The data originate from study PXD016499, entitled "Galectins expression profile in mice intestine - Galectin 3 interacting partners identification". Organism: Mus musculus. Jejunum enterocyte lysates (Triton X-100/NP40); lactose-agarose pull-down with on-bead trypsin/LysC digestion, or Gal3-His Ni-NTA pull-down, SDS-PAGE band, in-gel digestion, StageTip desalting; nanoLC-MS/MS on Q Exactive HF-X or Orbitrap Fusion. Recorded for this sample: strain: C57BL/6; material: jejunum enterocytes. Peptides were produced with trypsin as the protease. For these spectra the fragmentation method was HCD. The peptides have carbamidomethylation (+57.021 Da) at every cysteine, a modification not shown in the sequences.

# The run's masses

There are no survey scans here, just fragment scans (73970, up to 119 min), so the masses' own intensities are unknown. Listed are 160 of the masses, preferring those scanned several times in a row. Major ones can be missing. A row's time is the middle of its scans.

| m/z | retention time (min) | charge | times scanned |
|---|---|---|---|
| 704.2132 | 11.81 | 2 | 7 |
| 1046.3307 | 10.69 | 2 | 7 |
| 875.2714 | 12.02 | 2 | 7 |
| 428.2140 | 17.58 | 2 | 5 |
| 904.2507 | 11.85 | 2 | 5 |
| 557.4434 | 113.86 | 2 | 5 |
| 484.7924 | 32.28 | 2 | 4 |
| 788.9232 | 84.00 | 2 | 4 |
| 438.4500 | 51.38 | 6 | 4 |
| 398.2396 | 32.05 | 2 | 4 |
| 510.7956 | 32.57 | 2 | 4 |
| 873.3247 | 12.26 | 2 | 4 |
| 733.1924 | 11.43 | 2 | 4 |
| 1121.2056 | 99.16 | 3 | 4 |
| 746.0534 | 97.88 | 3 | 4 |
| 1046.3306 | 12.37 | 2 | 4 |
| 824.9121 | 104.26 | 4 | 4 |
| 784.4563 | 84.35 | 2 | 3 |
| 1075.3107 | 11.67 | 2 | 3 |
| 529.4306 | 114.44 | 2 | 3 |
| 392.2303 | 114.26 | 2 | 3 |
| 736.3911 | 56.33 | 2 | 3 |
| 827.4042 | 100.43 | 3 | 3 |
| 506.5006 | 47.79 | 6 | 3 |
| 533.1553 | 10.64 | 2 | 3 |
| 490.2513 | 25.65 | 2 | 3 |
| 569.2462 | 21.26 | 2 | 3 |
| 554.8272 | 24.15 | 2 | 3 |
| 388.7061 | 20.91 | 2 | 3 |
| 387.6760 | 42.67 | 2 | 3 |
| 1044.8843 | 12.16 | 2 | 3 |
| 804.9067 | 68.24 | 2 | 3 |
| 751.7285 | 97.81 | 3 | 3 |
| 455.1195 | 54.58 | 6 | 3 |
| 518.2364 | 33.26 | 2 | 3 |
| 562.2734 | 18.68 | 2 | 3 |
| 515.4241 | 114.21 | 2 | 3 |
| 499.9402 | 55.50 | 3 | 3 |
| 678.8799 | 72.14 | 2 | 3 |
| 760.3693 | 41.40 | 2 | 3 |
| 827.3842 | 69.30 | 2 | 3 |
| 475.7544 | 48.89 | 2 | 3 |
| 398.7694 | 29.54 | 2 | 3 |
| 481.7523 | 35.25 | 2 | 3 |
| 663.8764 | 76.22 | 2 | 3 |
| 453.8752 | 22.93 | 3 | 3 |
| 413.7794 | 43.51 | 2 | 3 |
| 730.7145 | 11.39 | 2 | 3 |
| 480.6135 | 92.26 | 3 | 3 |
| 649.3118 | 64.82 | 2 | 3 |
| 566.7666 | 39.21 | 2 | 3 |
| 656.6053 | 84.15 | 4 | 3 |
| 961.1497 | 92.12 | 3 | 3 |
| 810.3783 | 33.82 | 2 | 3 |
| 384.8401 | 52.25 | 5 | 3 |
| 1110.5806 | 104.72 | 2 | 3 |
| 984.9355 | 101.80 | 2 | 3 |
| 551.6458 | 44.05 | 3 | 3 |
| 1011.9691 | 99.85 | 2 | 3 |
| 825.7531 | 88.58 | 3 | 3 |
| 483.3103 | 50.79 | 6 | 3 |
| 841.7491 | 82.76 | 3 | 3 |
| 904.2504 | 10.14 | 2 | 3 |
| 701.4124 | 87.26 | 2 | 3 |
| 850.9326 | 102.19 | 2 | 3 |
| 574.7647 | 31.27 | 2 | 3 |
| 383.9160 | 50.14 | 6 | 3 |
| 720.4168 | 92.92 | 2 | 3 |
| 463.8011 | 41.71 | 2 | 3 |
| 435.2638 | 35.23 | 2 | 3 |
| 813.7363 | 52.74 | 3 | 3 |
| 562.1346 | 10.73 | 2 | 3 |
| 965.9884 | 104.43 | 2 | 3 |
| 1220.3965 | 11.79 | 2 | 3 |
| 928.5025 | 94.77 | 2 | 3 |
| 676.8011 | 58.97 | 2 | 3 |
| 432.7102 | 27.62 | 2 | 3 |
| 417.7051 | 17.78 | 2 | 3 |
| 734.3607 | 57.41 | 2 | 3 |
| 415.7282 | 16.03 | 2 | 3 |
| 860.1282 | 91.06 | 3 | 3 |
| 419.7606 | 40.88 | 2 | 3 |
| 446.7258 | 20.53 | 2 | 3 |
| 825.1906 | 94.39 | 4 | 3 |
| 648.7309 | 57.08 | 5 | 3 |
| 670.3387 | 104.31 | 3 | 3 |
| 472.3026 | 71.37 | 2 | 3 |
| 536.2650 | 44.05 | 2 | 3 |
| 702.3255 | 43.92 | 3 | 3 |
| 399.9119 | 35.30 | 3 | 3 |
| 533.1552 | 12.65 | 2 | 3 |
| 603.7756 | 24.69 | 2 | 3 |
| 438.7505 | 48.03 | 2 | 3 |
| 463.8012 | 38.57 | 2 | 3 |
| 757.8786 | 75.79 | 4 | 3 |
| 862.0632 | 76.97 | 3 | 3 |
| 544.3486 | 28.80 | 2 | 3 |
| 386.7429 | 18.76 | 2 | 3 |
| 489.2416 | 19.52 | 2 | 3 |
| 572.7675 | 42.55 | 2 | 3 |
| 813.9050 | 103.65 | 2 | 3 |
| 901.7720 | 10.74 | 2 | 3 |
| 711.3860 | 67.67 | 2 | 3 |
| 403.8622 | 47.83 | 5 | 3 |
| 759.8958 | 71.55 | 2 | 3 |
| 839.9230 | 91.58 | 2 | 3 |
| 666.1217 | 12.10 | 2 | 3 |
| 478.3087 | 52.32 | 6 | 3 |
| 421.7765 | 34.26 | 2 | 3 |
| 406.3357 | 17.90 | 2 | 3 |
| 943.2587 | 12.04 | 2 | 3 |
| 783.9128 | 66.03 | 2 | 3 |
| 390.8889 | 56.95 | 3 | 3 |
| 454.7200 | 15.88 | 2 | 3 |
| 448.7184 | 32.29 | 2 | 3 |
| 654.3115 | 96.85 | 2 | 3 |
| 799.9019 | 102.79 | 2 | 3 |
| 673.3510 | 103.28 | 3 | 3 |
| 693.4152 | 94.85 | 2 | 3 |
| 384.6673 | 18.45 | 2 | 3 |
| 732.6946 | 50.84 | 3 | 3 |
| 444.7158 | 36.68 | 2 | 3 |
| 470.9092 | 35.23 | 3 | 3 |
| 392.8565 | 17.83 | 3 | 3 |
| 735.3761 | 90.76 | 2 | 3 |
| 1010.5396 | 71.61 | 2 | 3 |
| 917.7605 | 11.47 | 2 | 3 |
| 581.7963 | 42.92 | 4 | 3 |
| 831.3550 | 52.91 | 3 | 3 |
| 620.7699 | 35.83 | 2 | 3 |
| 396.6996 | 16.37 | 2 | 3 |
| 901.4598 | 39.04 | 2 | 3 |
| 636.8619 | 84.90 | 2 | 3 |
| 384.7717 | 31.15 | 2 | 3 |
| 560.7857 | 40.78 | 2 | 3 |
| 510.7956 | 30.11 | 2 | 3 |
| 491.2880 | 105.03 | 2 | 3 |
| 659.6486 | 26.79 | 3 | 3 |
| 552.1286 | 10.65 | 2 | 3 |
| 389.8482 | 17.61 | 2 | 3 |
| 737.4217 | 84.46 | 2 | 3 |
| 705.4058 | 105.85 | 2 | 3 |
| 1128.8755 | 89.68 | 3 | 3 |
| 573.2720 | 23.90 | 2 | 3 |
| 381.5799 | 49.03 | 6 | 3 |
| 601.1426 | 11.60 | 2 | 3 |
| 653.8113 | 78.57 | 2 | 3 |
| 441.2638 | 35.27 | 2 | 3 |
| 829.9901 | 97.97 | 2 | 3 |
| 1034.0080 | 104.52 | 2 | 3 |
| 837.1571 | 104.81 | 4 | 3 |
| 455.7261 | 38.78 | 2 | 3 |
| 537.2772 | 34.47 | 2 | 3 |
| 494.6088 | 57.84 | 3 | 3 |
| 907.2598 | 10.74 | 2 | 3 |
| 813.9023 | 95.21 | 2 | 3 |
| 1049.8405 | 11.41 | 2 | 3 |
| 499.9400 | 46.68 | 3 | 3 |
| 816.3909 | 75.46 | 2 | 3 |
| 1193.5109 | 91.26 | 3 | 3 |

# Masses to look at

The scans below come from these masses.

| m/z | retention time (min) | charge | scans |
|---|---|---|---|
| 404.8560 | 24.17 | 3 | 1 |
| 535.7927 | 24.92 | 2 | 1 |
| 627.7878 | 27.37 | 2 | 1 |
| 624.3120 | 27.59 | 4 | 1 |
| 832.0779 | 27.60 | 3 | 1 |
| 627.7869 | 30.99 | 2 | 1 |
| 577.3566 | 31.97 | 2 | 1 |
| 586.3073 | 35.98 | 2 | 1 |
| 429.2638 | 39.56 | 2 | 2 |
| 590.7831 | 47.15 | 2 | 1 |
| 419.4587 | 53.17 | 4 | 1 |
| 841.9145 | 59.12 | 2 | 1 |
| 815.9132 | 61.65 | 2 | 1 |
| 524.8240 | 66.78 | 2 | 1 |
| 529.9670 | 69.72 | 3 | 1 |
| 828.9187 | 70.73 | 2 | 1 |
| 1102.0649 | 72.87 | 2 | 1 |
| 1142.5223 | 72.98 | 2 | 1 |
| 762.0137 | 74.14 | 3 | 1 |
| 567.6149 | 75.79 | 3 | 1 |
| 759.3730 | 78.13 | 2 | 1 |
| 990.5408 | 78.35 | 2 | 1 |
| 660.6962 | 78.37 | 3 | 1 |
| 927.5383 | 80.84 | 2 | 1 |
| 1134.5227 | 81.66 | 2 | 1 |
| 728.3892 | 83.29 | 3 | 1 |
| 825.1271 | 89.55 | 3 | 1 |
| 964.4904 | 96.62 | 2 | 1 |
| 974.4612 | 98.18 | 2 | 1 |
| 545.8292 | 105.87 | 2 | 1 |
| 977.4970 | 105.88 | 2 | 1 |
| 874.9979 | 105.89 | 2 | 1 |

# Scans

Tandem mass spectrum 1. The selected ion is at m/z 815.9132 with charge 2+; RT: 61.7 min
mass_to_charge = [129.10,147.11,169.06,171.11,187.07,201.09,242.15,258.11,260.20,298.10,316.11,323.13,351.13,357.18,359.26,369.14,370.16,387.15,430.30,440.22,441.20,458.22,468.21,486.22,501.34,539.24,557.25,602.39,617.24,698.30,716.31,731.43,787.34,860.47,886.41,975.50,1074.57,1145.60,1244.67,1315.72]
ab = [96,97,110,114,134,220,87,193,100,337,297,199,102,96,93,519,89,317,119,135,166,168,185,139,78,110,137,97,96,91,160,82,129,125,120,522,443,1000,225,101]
Call: EGEAVAVDEETAAVLK (near certain, 99%)
Peak identities: 129.10 is y1-H2O; 147.11 is y1; 169.06 is b2-H2O; 171.11 is int(AV); 187.07 is b2; 201.09 is int(EA); 258.11 is int(GEA); 260.20 is y2; 298.10 is b3-H2O; 316.11 is b3; 357.18 is int(GEAV); 359.26 is y3; 369.14 is b4-H2O; 387.15 is b4; 430.30 is y4; 468.21 is b5-H2O; 486.22 is b5; 501.34 is y5; 539.24 is b6-H2O; 557.25 is b6; 602.39 is y6; 731.43 is y7; 860.47 is y8; 975.50 is y9; 1074.57 is y10; 1145.60 is y11; 1244.67 is y12; 1315.72 is y13

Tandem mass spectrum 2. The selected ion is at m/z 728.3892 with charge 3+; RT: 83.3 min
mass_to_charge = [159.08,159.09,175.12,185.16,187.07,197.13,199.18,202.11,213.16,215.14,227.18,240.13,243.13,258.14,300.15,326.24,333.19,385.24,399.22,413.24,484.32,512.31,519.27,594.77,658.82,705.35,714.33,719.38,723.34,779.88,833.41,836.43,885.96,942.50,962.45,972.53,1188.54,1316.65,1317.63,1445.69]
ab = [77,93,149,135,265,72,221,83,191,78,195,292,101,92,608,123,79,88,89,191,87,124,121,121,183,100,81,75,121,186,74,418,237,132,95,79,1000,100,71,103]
Call: GELLVIIEKPEEQWWSAR (near certain, 99%)
Peak identities: 159.08 is a2; 159.09 is W immonium; 175.12 is y1; 185.16 is int(LV-CO); 187.07 is b2; 199.18 is int(LL-CO); 213.16 is int(LV); 215.14 is int(EL-CO); 227.18 is int(LL); 240.13 is int(EK-H2O); 243.13 is int(EL); 258.14 is int(EK); 300.15 is b3; 326.24 is int(LLV); 333.19 is y3; 385.24 is a4; 413.24 is b4; 484.32 is a5; 512.31 is b5; 519.27 is y4; 594.77 is y9 2+; 658.82 is y10 2+; 705.35 is y5; 714.33 is y11-H2O 2+; 723.34 is y11 2+; 779.88 is y12 2+; 833.41 is y6; 836.43 is y13 2+; 885.96 is y14 2+; 942.50 is y15 2+; 962.45 is y7; 1188.54 is y9; 1445.69 is y11

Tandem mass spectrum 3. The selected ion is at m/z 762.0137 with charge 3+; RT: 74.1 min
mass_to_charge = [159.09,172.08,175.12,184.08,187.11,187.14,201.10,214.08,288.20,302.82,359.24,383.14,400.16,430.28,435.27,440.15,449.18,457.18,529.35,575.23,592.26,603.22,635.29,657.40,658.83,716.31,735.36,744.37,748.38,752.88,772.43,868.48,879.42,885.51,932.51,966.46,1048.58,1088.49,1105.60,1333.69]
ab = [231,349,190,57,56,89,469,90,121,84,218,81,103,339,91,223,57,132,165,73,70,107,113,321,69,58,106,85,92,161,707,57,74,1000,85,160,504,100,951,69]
Call: SIM[Oxidation]GLEGEDEGAISMLSDNTAK (toss-up, 60%)
Peak identities: 635.29 is y6; 748.38 is y7; 879.42 is y8; 966.46 is y9

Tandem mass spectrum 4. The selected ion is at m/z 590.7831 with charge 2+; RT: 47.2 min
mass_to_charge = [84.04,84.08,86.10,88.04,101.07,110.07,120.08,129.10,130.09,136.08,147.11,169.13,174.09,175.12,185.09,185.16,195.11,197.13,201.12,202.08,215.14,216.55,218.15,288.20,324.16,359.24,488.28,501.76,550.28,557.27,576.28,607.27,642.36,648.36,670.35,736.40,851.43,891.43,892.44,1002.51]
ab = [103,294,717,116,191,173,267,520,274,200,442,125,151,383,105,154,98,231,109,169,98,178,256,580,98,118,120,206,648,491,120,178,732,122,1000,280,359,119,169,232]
Call: NSQDFTEALR (near certain, 99%)
Peak identities: 84.04 is E-H2O immonium; 86.10 is L/I immonium; 88.04 is D immonium; 101.07 is Q immonium; 120.08 is F immonium; 174.09 is a2; 175.12 is y1; 202.08 is b2; 288.20 is y2; 359.24 is y3; 488.28 is y4; 736.40 is y6; 851.43 is y7
Further peaks fit a co-eluting peptide: DREVGIPPEQSLETAK/3 at m/z 590.30, with 147.11 is y1; 218.15 is y2; 557.27 is b5; 648.36 is y6; 670.35 is b6; 1002.51 is y9

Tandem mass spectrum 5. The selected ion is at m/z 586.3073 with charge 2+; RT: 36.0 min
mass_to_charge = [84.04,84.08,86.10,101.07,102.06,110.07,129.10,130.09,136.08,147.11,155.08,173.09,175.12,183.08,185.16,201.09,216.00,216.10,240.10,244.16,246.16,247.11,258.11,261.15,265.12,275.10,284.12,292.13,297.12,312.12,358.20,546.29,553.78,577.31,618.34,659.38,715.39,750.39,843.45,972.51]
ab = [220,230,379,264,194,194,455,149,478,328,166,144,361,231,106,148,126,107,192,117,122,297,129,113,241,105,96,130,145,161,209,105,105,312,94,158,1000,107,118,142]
Call: QANAQLLEER (very likely, 90%)
Peak identities: 84.04 is E-H2O immonium; 86.10 is L/I immonium; 101.07 is a1; 102.06 is E immonium; 175.12 is y1; 183.08 is b2-NH3; 297.12 is b3-NH3; 546.29 is y4; 577.31 is parent-H2O 2+; 659.38 is y5; 972.51 is y8

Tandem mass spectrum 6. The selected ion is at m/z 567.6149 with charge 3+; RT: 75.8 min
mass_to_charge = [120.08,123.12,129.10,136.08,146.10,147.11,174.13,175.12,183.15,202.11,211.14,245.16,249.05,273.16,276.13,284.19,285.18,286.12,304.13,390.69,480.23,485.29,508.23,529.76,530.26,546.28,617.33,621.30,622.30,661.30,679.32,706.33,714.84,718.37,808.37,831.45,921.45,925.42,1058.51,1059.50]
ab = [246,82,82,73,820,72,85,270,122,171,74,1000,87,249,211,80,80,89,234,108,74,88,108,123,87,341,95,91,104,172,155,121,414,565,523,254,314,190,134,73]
Call: [Delta:H(2)C(2)]-VFANGQHLFDFSHR (likely, 75%)
Peak identities: 120.08 is F immonium; 175.12 is y1; 245.16 is a2; 273.16 is b2; 390.69 is b7 2+; 529.76 is y8 2+; 546.28 is y4; 622.30 is y10 2+; 661.30 is y5; 679.32 is y11 2+; 706.33 is y12-NH3 2+; 714.84 is y12 2+; 808.37 is y6; 921.45 is y7; 1058.51 is y8

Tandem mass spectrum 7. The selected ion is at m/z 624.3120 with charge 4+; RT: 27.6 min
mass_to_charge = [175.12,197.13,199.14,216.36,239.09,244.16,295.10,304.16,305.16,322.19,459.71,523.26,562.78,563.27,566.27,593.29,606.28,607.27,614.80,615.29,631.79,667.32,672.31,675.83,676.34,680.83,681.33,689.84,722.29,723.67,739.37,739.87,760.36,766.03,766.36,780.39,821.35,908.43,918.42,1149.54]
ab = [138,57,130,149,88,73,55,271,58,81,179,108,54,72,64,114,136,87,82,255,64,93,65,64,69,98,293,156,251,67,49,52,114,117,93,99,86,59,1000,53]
Call: VVQTDETARKPDHVPVSSEDER (very likely, 90%)
Peak identities: 175.12 is y1; 197.13 is int(VP); 199.14 is b2; 304.16 is y2; 459.71 is y8 2+; 672.31 is b6; 722.29 is y6; 739.37 is b13 2+; 739.87 is b13 2+ 13C; 766.03 is y20 3+; 780.39 is b14-NH3 2+; 918.42 is y8

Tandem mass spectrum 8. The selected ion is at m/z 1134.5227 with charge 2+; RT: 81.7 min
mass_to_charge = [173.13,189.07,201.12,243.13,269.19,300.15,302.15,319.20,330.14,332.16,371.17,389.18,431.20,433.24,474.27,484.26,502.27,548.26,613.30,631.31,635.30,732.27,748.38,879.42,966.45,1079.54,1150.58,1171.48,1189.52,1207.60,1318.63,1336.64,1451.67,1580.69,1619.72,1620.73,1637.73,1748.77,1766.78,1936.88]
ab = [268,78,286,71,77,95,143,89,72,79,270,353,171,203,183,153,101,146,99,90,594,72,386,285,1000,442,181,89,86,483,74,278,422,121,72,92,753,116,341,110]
Call: SIMGLEGEDEGAISMLSDNTAK (near certain, 99%)
Peak identities: 173.13 is a2; 189.07 is int(MG); 201.12 is b2; 243.13 is int(LE); 300.15 is int(GLE); 302.15 is int(IMG); 319.20 is y3; 332.16 is b3; 371.17 is b4-H2O; 389.18 is b4; 431.20 is int(MGLE); 433.24 is y4; 474.27 is a5; 484.26 is b5-H2O; 502.27 is b5; 548.26 is y5; 613.30 is b6-H2O; 631.31 is b6; 635.30 is y6; 748.38 is y7; 879.42 is y8; 966.45 is y9; 1079.54 is y10; 1150.58 is y11; 1171.48 is b12-H2O; 1207.60 is y12; 1318.63 is y13-H2O; 1336.64 is y13; 1451.67 is y14; 1580.69 is y15; 1619.72 is y16-H2O; 1620.73 is y16-H2O 13C; 1637.73 is y16; 1748.77 is y17-H2O; 1766.78 is y17; 1936.88 is y19

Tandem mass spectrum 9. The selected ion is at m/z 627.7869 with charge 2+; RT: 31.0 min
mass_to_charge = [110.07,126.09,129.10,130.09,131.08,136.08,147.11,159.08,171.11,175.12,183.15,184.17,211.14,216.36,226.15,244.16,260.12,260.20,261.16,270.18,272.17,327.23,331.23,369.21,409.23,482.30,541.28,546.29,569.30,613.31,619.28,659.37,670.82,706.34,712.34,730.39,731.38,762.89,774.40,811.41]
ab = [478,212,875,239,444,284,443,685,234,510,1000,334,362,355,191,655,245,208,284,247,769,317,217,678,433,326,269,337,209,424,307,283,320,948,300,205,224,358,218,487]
Call: unknown

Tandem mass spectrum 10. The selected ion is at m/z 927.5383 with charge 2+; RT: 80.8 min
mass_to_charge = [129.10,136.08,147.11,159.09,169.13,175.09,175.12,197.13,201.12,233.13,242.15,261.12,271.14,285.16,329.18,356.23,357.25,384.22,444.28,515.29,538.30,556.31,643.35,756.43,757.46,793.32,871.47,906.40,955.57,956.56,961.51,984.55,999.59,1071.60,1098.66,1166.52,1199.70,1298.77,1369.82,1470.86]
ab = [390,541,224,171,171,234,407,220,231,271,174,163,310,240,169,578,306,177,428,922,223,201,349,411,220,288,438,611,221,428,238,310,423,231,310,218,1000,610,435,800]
Call: GVGGITAVTVNQSLLSPLK (near certain, 99%)
Peak identities: 129.10 is a2; 147.11 is y1; 201.12 is int(VT); 271.14 is b4; 329.18 is int(QSL); 356.23 is a5; 357.25 is y3; 384.22 is b5; 444.28 is y4; 538.30 is b7-H2O; 556.31 is b7; 756.43 is b9; 999.59 is y9; 1098.66 is y10; 1199.70 is y11; 1298.77 is y12; 1470.86 is y14

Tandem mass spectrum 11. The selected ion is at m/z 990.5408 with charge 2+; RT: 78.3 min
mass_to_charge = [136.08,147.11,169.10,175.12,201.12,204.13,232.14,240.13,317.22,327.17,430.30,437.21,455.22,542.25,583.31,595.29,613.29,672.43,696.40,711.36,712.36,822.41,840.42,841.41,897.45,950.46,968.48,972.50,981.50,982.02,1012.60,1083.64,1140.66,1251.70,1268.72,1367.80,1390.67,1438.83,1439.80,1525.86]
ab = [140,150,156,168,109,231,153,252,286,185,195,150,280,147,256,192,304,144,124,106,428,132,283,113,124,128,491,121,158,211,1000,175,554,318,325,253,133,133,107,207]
Call: PAASQSAVQGAPGSVLEILGK (near certain, 99%)
Peak identities: 147.11 is y1; 169.10 is b2; 204.13 is y2; 240.13 is b3; 317.22 is y3; 327.17 is b4; 430.30 is y4; 437.21 is b5-H2O; 455.22 is b5; 542.25 is b6; 583.31 is int(PGSVLE); 595.29 is b7-H2O; 613.29 is b7; 672.43 is y6; 712.36 is b8; 822.41 is b9-H2O; 840.42 is b9; 897.45 is b10; 950.46 is b11-H2O; 968.48 is b11; 982.02 is parent-NH3 2+; 1012.60 is y10; 1083.64 is y11; 1140.66 is y12; 1251.70 is y13-NH3; 1268.72 is y13; 1367.80 is y14; 1438.83 is y15; 1525.86 is y16

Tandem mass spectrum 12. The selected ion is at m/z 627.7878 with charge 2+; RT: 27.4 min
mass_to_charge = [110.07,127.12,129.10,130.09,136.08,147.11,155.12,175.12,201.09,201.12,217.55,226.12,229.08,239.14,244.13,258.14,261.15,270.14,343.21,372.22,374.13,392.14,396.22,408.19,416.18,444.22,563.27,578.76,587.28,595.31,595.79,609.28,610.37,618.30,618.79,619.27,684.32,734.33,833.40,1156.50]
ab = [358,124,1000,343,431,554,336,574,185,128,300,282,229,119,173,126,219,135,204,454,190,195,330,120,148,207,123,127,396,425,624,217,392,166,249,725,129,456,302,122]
Call: [Delta:H(2)C(2)]-KDVDEAYM[Oxidation]NK (toss-up, 60%)
Peak identities: 127.12 is a1; 129.10 is y1-H2O; 130.09 is y1-NH3; 136.08 is Y immonium; 147.11 is y1; 155.12 is b1; 244.13 is y2-NH3; 261.15 is y2; 270.14 is b2; 408.19 is y3; 595.79 is parent-CH4SO 2+; 619.27 is parent-NH3 2+; 684.32 is b6

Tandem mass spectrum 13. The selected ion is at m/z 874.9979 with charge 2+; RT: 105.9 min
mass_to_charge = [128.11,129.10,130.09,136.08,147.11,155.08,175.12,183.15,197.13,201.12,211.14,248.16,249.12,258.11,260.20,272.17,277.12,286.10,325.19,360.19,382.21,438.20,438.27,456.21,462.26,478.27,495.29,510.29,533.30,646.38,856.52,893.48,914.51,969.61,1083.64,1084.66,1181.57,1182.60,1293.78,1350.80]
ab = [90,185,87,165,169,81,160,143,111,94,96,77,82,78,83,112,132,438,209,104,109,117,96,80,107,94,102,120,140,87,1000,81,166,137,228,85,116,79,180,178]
Call: [Acetyl]-EGGLGPLNIPLLADVTK (very likely, 85%)
Peak identities: 129.10 is y1-H2O; 130.09 is y1-NH3; 147.11 is y1; 155.08 is int(GP); 183.15 is int(PL-CO); 201.12 is int(VT); 211.14 is int(PL); 248.16 is y2; 258.11 is a3; 286.10 is b3; 325.19 is int(PLN); 382.21 is int(GPLN); 438.20 is b5-H2O; 438.27 is int(PLNI); 456.21 is b5; 462.26 is y4; 510.29 is int(PLLAD); 533.30 is y5; 646.38 is y6; 856.52 is y8; 893.48 is b9; 969.61 is y9; 1083.64 is y10; 1293.78 is y12; 1350.80 is y13

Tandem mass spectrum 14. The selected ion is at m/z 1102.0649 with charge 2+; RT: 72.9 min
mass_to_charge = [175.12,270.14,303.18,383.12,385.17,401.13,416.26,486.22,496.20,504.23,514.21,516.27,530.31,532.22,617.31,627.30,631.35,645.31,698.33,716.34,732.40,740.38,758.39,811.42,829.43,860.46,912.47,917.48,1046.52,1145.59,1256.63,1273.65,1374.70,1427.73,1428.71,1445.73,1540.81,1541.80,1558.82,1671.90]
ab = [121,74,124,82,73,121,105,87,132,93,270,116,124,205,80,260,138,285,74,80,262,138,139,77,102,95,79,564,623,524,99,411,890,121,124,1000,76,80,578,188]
Call: EDSSLLLATQVEGQTTNLQR (near certain, 99%)
Peak identities: 175.12 is y1; 303.18 is y2; 401.13 is b4-H2O; 416.26 is y3; 504.23 is a5; 514.21 is b5-H2O; 530.31 is y4; 532.22 is b5; 617.31 is a6; 627.30 is b6-H2O; 631.35 is y5; 645.31 is b6; 732.40 is y6; 740.38 is b7-H2O; 758.39 is b7; 811.42 is b8-H2O; 829.43 is b8; 860.46 is y7; 912.47 is b9-H2O; 917.48 is y8; 1046.52 is y9; 1145.59 is y10; 1256.63 is y11-NH3; 1273.65 is y11; 1374.70 is y12; 1427.73 is y13-H2O; 1428.71 is y13-NH3; 1445.73 is y13; 1540.81 is y14-H2O; 1541.80 is y14-NH3; 1558.82 is y14; 1671.90 is y15

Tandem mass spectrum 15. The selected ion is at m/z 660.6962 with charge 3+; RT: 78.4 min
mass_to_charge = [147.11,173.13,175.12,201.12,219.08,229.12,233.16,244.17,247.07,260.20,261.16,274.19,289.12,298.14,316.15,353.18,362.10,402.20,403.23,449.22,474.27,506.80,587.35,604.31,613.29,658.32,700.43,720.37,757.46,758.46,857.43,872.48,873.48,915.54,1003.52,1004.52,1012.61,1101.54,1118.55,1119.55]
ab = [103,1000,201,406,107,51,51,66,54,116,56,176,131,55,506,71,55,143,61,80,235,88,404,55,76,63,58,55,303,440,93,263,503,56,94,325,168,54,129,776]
The same neutral mass as scan 11, in a different charge state and at about the same time. Shared peaks include that scan's b7, y1 and y10.
Call: PAASQSAVQGAPGSVLEILGK (toss-up, 55%)
Peak identities: 147.11 is y1; 506.80 is y10 2+; 613.29 is b7; 915.54 is y9; 1012.61 is y10

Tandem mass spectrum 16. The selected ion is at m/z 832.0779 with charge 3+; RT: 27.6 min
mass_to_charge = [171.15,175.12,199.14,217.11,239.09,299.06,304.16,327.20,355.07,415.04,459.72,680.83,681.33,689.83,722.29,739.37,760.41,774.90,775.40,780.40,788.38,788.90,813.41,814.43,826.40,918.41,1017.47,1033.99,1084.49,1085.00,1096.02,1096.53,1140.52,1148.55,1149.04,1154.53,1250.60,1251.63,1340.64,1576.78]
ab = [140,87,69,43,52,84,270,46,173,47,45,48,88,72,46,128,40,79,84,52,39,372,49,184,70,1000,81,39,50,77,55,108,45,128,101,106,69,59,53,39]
The same neutral mass as scan 7, in a different charge state and at about the same time. Shared peaks include scan 7's b2, b13 2+, y1, y2, y6, y8 and y8 2+.
Call: VVQTDETARKPDHVPVSSEDER (very likely, 90%)
Peak identities: 171.15 is a2; 175.12 is y1; 199.14 is b2; 304.16 is y2; 327.20 is b3; 459.72 is y8 2+; 722.29 is y6; 739.37 is b13 2+; 780.40 is b14-NH3 2+; 788.90 is b14 2+; 826.40 is parent-NH3 3+; 918.41 is y8; 1017.47 is y9; 1033.99 is y18 2+; 1096.02 is b20 2+; 1096.53 is b20 2+ 13C; 1148.55 is y20 2+; 1154.53 is y10; 1576.78 is b14

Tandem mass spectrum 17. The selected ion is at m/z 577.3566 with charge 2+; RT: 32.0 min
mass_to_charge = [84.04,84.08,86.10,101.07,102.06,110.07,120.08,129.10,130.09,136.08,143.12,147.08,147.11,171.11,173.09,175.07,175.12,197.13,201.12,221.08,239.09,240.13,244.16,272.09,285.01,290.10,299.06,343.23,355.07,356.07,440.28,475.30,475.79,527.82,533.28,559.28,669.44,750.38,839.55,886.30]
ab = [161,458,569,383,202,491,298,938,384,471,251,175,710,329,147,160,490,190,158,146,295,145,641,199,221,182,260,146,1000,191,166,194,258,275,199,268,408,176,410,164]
Call: VSQGLGLRPVK (near certain, 99%)
Peak identities: 84.04 is Q-NH3 immonium; 84.08 is K-NH3 immonium; 86.10 is L/I immonium; 101.07 is Q immonium; 129.10 is y1-H2O; 130.09 is y1-NH3; 147.11 is y1; 343.23 is y3; 475.79 is y9-NH3 2+; 527.82 is y10 2+; 669.44 is y6; 839.55 is y8

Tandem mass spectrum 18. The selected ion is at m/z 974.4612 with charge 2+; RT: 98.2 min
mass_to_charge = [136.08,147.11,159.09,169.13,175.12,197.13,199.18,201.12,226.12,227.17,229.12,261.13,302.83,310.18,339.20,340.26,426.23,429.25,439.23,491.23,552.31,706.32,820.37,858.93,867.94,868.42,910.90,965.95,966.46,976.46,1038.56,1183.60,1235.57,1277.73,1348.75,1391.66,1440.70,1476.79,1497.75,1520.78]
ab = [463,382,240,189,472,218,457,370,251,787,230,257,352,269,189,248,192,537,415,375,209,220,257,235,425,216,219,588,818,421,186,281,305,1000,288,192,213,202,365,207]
Call: GLGADFTFGFIQVM[Oxidation]DGEK (long shot, 25%); else LDAQGARWM[Oxidation]EKHGFER at M+1 (long shot, 20%)
The fragments do not clearly separate these candidates.
Peak identities for the leading candidate: 147.11 is y1; 965.95 is parent-NH3 2+; 966.46 is parent-NH3 2+ 13C

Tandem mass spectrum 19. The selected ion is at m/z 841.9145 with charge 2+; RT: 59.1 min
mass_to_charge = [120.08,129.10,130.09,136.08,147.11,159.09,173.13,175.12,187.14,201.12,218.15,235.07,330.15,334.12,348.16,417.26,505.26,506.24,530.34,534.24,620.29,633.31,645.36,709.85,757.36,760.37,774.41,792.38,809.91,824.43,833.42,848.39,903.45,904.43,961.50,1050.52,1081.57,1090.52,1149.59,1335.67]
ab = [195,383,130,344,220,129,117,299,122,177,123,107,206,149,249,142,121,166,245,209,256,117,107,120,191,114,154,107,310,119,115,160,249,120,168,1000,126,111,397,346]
Call: VTM[Oxidation]WVFEEDIGGRK (near certain, 99%)
Peak identities: 120.08 is F immonium; 129.10 is y1-H2O; 130.09 is y1-NH3; 147.11 is y1; 159.09 is W immonium; 173.13 is a2; 201.12 is b2; 330.15 is b3-H2O; 334.12 is int(M[Oxidation]W); 348.16 is b3; 417.26 is y4; 506.24 is a4; 530.34 is y5; 534.24 is b4; 633.31 is b5; 645.36 is y6; 774.41 is y7; 792.38 is y13 2+; 809.91 is parent-CH4SO 2+; 903.45 is y8; 1050.52 is y9; 1149.59 is y10; 1335.67 is y11

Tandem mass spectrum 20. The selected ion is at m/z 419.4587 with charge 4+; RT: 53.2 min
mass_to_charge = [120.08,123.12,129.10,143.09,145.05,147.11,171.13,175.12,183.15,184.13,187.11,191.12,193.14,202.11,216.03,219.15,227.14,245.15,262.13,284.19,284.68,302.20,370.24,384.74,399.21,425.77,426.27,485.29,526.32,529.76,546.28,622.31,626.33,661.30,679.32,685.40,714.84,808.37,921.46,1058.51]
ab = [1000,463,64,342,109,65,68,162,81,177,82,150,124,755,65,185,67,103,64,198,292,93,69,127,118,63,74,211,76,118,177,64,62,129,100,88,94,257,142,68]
Call: VFANGQHLFDFSHR (near certain, 99%)
Peak identities: 120.08 is F immonium; 175.12 is y1; 219.15 is a2; 399.21 is y3; 529.76 is y8 2+; 546.28 is y4; 661.30 is y5; 679.32 is y11 2+; 714.84 is y12 2+; 808.37 is y6; 921.46 is y7; 1058.51 is y8

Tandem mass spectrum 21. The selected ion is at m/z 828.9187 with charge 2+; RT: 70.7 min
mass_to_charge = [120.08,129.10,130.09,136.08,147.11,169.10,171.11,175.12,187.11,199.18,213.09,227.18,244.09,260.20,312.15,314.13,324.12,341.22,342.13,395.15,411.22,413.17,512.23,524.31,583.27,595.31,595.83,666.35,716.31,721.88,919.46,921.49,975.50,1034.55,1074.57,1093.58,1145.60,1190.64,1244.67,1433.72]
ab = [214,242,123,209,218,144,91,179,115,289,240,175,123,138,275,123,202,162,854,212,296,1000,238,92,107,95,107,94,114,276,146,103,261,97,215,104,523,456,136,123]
Against scan 1, this peptide measures about 26.01 Da heavier. Shared peaks include that scan's y1, y2, y9, y10, y11 and y12. Shifted by that mass: that scan's b2 to 213.09, b3 to 342.13, b4 to 413.17, b5 to 512.23, b6 to 583.27.
Call: [Delta:H(2)C(2)]-EGEAVAVDEETAAVLK (very likely, 90%)
Peak identities: 129.10 is y1-H2O; 130.09 is y1-NH3; 147.11 is y1; 171.11 is int(AV); 213.09 is b2; 260.20 is y2; 314.13 is a3; 324.12 is b3-H2O; 341.22 is int(AVAV); 342.13 is b3; 395.15 is b4-H2O; 413.17 is b4; 512.23 is b5; 583.27 is b6; 975.50 is y9; 1074.57 is y10; 1145.60 is y11; 1244.67 is y12

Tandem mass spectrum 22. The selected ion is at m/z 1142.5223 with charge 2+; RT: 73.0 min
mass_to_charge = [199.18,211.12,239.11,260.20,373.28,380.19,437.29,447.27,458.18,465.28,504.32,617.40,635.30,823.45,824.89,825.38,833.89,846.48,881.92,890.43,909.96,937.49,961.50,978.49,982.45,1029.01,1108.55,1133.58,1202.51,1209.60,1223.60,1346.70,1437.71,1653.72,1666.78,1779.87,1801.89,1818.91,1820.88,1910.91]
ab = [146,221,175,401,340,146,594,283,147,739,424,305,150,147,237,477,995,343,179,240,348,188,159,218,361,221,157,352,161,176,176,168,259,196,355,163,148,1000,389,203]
Relative to scan 8, the neutral mass is about 16.00 Da heavier. Shared peaks include that scan's y6. Shifted by that mass: that scan's y9 to 982.45, y12 to 1223.60, y16 to 1653.72.
Call: SIMGLEGEDEGAISM[Oxidation]LSDNTAK (toss-up, 60%)
Peak identities: 635.30 is y6; 982.45 is y9; 1223.60 is y12; 1653.72 is y16
Further peaks fit a co-eluting peptide: IITHPNFNGNTLDNDIMLIK/2 at m/z 1142.09, with 260.20 is y2; 373.28 is y3; 465.28 is b4; 504.32 is y4; 617.40 is y5; 823.45 is b7; 846.48 is y7; 937.49 is b8; 961.50 is y8; 1108.55 is b10; 1209.60 is b11; 1346.70 is y12; 1437.71 is b13; 1666.78 is b15; 1779.87 is b16; 1818.91 is y16; 1910.91 is b17

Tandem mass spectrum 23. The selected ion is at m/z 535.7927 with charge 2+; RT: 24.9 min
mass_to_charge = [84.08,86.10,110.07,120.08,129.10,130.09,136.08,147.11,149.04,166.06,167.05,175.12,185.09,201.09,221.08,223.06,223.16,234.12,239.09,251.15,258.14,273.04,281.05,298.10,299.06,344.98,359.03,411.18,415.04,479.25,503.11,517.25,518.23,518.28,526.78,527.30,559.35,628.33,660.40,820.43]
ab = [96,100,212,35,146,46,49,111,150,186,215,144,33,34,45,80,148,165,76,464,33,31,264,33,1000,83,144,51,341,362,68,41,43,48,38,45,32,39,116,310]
Call: LHCTTAVIR (near certain, 99%)
Peak identities: 86.10 is L/I immonium; 110.07 is H immonium; 175.12 is y1; 223.16 is a2; 251.15 is b2; 411.18 is b3; 479.25 is y8 2+; 559.35 is y5; 660.40 is y6; 820.43 is y7

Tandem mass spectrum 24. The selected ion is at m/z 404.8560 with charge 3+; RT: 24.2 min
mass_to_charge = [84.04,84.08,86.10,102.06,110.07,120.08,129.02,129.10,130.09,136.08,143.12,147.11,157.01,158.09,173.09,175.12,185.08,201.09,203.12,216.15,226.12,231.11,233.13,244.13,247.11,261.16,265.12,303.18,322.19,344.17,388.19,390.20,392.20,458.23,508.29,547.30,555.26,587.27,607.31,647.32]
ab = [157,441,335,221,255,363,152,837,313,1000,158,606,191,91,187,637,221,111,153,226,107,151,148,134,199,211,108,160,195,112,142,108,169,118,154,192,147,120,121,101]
Call: KDVDEAYMNK (near certain, 99%)
Peak identities: 84.04 is E-H2O immonium; 84.08 is K-NH3 immonium; 102.06 is E immonium; 129.10 is y1-H2O; 130.09 is y1-NH3; 136.08 is Y immonium; 147.11 is y1; 226.12 is b2-H2O; 244.13 is b2; 261.16 is y2; 392.20 is y3; 458.23 is b4; 555.26 is y4; 587.27 is b5

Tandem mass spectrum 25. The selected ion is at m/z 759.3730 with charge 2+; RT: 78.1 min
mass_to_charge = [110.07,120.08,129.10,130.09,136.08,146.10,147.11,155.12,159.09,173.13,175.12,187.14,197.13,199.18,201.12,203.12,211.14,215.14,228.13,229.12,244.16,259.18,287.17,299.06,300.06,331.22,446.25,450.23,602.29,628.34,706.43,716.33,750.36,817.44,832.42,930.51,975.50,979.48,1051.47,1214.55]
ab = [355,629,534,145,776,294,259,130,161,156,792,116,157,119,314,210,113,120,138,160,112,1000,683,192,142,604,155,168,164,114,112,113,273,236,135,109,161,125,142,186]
Call: [Delta:H(2)C(2)]-LFYSTFATDDRR (long shot, 35%)
Peak identities: 120.08 is F immonium; 136.08 is Y immonium; 175.12 is y1; 259.18 is a2; 287.17 is b2; 331.22 is y2; 446.25 is y3; 450.23 is b3; 716.33 is y6-NH3; 750.36 is parent-H2O 2+; 1051.47 is y9-NH3; 1214.55 is y10-NH3

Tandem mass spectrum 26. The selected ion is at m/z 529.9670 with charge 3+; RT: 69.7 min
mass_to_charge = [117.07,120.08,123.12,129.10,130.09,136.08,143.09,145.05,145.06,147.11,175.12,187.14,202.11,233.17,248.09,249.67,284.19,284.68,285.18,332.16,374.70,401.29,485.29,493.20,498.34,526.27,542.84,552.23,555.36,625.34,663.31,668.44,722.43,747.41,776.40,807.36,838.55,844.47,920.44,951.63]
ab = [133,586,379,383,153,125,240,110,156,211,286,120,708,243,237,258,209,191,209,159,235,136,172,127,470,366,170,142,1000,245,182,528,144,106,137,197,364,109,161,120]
Call: SGPEEHLGILGPLIR (near certain, 99%)
Peak identities: 117.07 is a2; 145.06 is b2; 175.12 is y1; 249.67 is y4 2+; 401.29 is y3; 493.20 is int(PEEH); 498.34 is y4; 555.36 is y5; 663.31 is int(PEEHLG); 668.44 is y6; 722.43 is y13 2+; 807.36 is b8; 838.55 is y8; 920.44 is b9; 951.63 is y9

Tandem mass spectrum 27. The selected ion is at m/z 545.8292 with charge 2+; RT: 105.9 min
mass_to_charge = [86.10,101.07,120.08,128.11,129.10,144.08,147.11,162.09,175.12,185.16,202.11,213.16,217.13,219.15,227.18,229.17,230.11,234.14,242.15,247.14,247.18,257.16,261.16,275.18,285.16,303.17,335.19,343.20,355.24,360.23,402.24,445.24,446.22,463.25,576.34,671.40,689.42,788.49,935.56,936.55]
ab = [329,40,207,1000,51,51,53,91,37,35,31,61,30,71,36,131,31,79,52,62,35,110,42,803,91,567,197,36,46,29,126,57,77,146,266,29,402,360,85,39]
Call: [Acetyl]-LFVLLQTSK (very likely, 85%)
Peak identities: 86.10 is L/I immonium; 101.07 is Q immonium; 120.08 is F immonium; 128.11 is a1; 129.10 is y1-H2O; 147.11 is y1; 185.16 is int(VL-CO); 213.16 is int(VL); 219.15 is int(FV-CO); 227.18 is int(LL); 230.11 is int(QT); 234.14 is y2; 242.15 is int(LQ); 247.14 is int(FV); 275.18 is a2; 285.16 is b2-H2O; 303.17 is b2; 335.19 is y3; 343.20 is int(LQT); 360.23 is int(FVL); 402.24 is b3; 445.24 is y4-H2O; 446.22 is y4-NH3; 463.25 is y4; 576.34 is y5; 671.40 is y6-H2O; 689.42 is y6; 788.49 is y7; 935.56 is y8

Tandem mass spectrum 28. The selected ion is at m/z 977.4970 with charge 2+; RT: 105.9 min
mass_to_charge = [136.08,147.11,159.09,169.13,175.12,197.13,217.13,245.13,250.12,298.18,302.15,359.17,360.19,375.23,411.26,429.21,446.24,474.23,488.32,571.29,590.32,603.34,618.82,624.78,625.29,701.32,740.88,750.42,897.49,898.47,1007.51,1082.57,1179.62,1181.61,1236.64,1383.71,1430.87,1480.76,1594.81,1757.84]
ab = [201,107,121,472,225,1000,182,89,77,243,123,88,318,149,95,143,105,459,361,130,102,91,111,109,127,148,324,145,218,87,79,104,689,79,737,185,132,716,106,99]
Call: [Delta:H(2)C(2)]-VAYNPFGPGQFFDLSIR (very likely, 85%)
Peak identities: 136.08 is Y immonium; 169.13 is a2; 175.12 is y1; 197.13 is b2; 217.13 is int(PF-CO); 245.13 is int(PF); 302.15 is int(PFG); 359.17 is int(NPF); 360.19 is b3; 375.23 is y3; 446.24 is a4; 474.23 is b4; 488.32 is y4; 571.29 is b5; 590.32 is y10 2+; 603.34 is y5; 618.82 is y11 2+; 701.32 is b6-NH3; 740.88 is y13 2+; 750.42 is y6; 897.49 is y7; 1082.57 is y9; 1179.62 is y10; 1236.64 is y11; 1383.71 is y12; 1480.76 is y13; 1594.81 is y14

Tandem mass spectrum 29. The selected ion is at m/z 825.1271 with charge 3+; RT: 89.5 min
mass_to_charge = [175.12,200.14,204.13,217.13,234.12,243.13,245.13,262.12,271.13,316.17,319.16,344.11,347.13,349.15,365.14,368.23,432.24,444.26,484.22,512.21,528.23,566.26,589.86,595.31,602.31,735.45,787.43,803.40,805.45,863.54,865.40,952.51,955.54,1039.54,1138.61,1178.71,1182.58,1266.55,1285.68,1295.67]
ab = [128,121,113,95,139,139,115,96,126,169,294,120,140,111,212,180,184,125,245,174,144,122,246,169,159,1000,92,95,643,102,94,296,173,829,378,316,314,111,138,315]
Call: no confident match

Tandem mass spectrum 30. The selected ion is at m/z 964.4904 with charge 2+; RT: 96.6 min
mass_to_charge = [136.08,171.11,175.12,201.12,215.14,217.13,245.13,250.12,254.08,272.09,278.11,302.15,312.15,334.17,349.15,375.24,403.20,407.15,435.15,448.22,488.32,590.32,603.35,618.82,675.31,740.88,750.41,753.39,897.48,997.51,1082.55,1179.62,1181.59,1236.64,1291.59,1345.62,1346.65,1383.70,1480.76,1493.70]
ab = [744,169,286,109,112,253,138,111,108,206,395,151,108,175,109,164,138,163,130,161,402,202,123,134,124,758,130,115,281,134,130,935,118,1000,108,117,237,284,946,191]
Against scan 28, this peptide measures about 26.01 Da lighter. Shared peaks include that scan's y9, y10, y10 2+, y11, y11 2+, y12, y13 and y13 2+. Shifted by that mass: that scan's b2 to 171.11, b3 to 334.17, b4 to 448.22.
Call: VAYNPFGPGQFFDLSIR (near certain, 99%)
Peak identities: 136.08 is Y immonium; 171.11 is b2; 175.12 is y1; 201.12 is int(LS); 217.13 is int(PF-CO); 245.13 is int(PF); 250.12 is int(YN-CO); 278.11 is int(YN); 302.15 is int(PFG); 334.17 is b3; 349.15 is int(AYN); 375.24 is y3; 448.22 is b4; 488.32 is y4; 590.32 is y10 2+; 603.35 is y5; 618.82 is y11 2+; 675.31 is b6-NH3; 740.88 is y13 2+; 750.41 is y6; 897.48 is y7; 1082.55 is y9; 1179.62 is y10; 1236.64 is y11; 1383.70 is y12; 1480.76 is y13

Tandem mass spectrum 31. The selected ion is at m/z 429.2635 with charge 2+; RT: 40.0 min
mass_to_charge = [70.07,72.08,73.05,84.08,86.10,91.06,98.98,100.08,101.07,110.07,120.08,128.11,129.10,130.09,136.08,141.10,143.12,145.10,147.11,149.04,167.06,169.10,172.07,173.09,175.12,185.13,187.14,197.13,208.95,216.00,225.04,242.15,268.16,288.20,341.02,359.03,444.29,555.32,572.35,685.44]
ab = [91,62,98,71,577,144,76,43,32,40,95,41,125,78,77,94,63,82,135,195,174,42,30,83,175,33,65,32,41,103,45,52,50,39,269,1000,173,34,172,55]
Call: ATIQGVLR (near certain, 99%)
Peak identities: 72.08 is V immonium; 86.10 is L/I immonium; 101.07 is Q immonium; 145.10 is a2; 173.09 is b2; 175.12 is y1; 268.16 is b3-H2O; 288.20 is y2; 444.29 is y4; 555.32 is y5-NH3; 572.35 is y5; 685.44 is y6

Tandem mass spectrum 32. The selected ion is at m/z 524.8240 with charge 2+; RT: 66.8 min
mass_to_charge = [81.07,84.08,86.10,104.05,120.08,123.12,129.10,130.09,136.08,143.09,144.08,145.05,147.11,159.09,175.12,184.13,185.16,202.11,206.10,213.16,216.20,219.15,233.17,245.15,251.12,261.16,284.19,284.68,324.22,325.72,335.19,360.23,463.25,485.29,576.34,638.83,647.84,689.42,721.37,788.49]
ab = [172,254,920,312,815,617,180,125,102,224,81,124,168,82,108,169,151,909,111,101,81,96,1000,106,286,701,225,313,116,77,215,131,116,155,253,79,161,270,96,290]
Compared with scan 27, this peptide measures about 42.01 Da lighter. The peaks in common include scan 27's y1, y3, y4, y5, y6 and y7. Shifted by that mass: that scan's b2 to 261.16, b3 to 360.23.
Call: LFVLLQTSK (near certain, 99%)
Peak identities: 84.08 is K-NH3 immonium; 86.10 is L/I immonium; 120.08 is F immonium; 129.10 is y1-H2O; 130.09 is y1-NH3; 147.11 is y1; 185.16 is int(VL-CO); 213.16 is int(VL); 233.17 is a2; 261.16 is b2; 335.19 is y3; 360.23 is b3; 463.25 is y4; 576.34 is y5; 689.42 is y6; 788.49 is y7

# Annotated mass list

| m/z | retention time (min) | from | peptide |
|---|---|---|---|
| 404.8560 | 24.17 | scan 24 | KDVDEAYMNK |
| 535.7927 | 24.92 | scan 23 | LHCTTAVIR |
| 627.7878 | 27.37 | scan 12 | [Delta:H(2)C(2)]-KDVDEAYM[Oxidation]NK (uncertain) |
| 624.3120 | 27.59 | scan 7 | VVQTDETARKPDHVPVSSEDER |
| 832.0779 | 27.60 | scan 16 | VVQTDETARKPDHVPVSSEDER |
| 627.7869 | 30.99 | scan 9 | not assigned |
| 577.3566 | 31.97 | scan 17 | VSQGLGLRPVK |
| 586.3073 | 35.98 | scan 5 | QANAQLLEER |
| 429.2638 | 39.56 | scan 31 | ATIQGVLR |
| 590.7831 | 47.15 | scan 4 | NSQDFTEALR |
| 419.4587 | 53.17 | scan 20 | VFANGQHLFDFSHR |
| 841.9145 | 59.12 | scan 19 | VTM[Oxidation]WVFEEDIGGRK |
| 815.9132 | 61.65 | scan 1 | EGEAVAVDEETAAVLK |
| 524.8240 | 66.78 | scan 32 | LFVLLQTSK |
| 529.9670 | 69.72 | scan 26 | SGPEEHLGILGPLIR |
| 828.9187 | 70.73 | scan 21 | [Delta:H(2)C(2)]-EGEAVAVDEETAAVLK |
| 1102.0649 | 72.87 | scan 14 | EDSSLLLATQVEGQTTNLQR |
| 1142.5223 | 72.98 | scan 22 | SIMGLEGEDEGAISM[Oxidation]LSDNTAK (uncertain) |
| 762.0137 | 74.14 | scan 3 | SIM[Oxidation]GLEGEDEGAISMLSDNTAK (uncertain) |
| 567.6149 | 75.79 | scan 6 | [Delta:H(2)C(2)]-VFANGQHLFDFSHR (uncertain) |
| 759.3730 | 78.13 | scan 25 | [Delta:H(2)C(2)]-LFYSTFATDDRR (only a guess) |
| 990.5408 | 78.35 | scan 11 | PAASQSAVQGAPGSVLEILGK |
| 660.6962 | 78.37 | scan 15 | PAASQSAVQGAPGSVLEILGK (uncertain) |
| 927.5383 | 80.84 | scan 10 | GVGGITAVTVNQSLLSPLK |
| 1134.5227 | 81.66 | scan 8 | SIMGLEGEDEGAISMLSDNTAK |
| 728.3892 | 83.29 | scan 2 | GELLVIIEKPEEQWWSAR |
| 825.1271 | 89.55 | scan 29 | not assigned |
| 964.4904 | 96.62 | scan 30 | VAYNPFGPGQFFDLSIR |
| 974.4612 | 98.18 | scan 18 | GLGADFTFGFIQVM[Oxidation]DGEK (only a guess) |
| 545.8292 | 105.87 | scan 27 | [Acetyl]-LFVLLQTSK |
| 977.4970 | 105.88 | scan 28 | [Delta:H(2)C(2)]-VAYNPFGPGQFFDLSIR |
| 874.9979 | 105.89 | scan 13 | [Acetyl]-EGGLGPLNIPLLADVTK |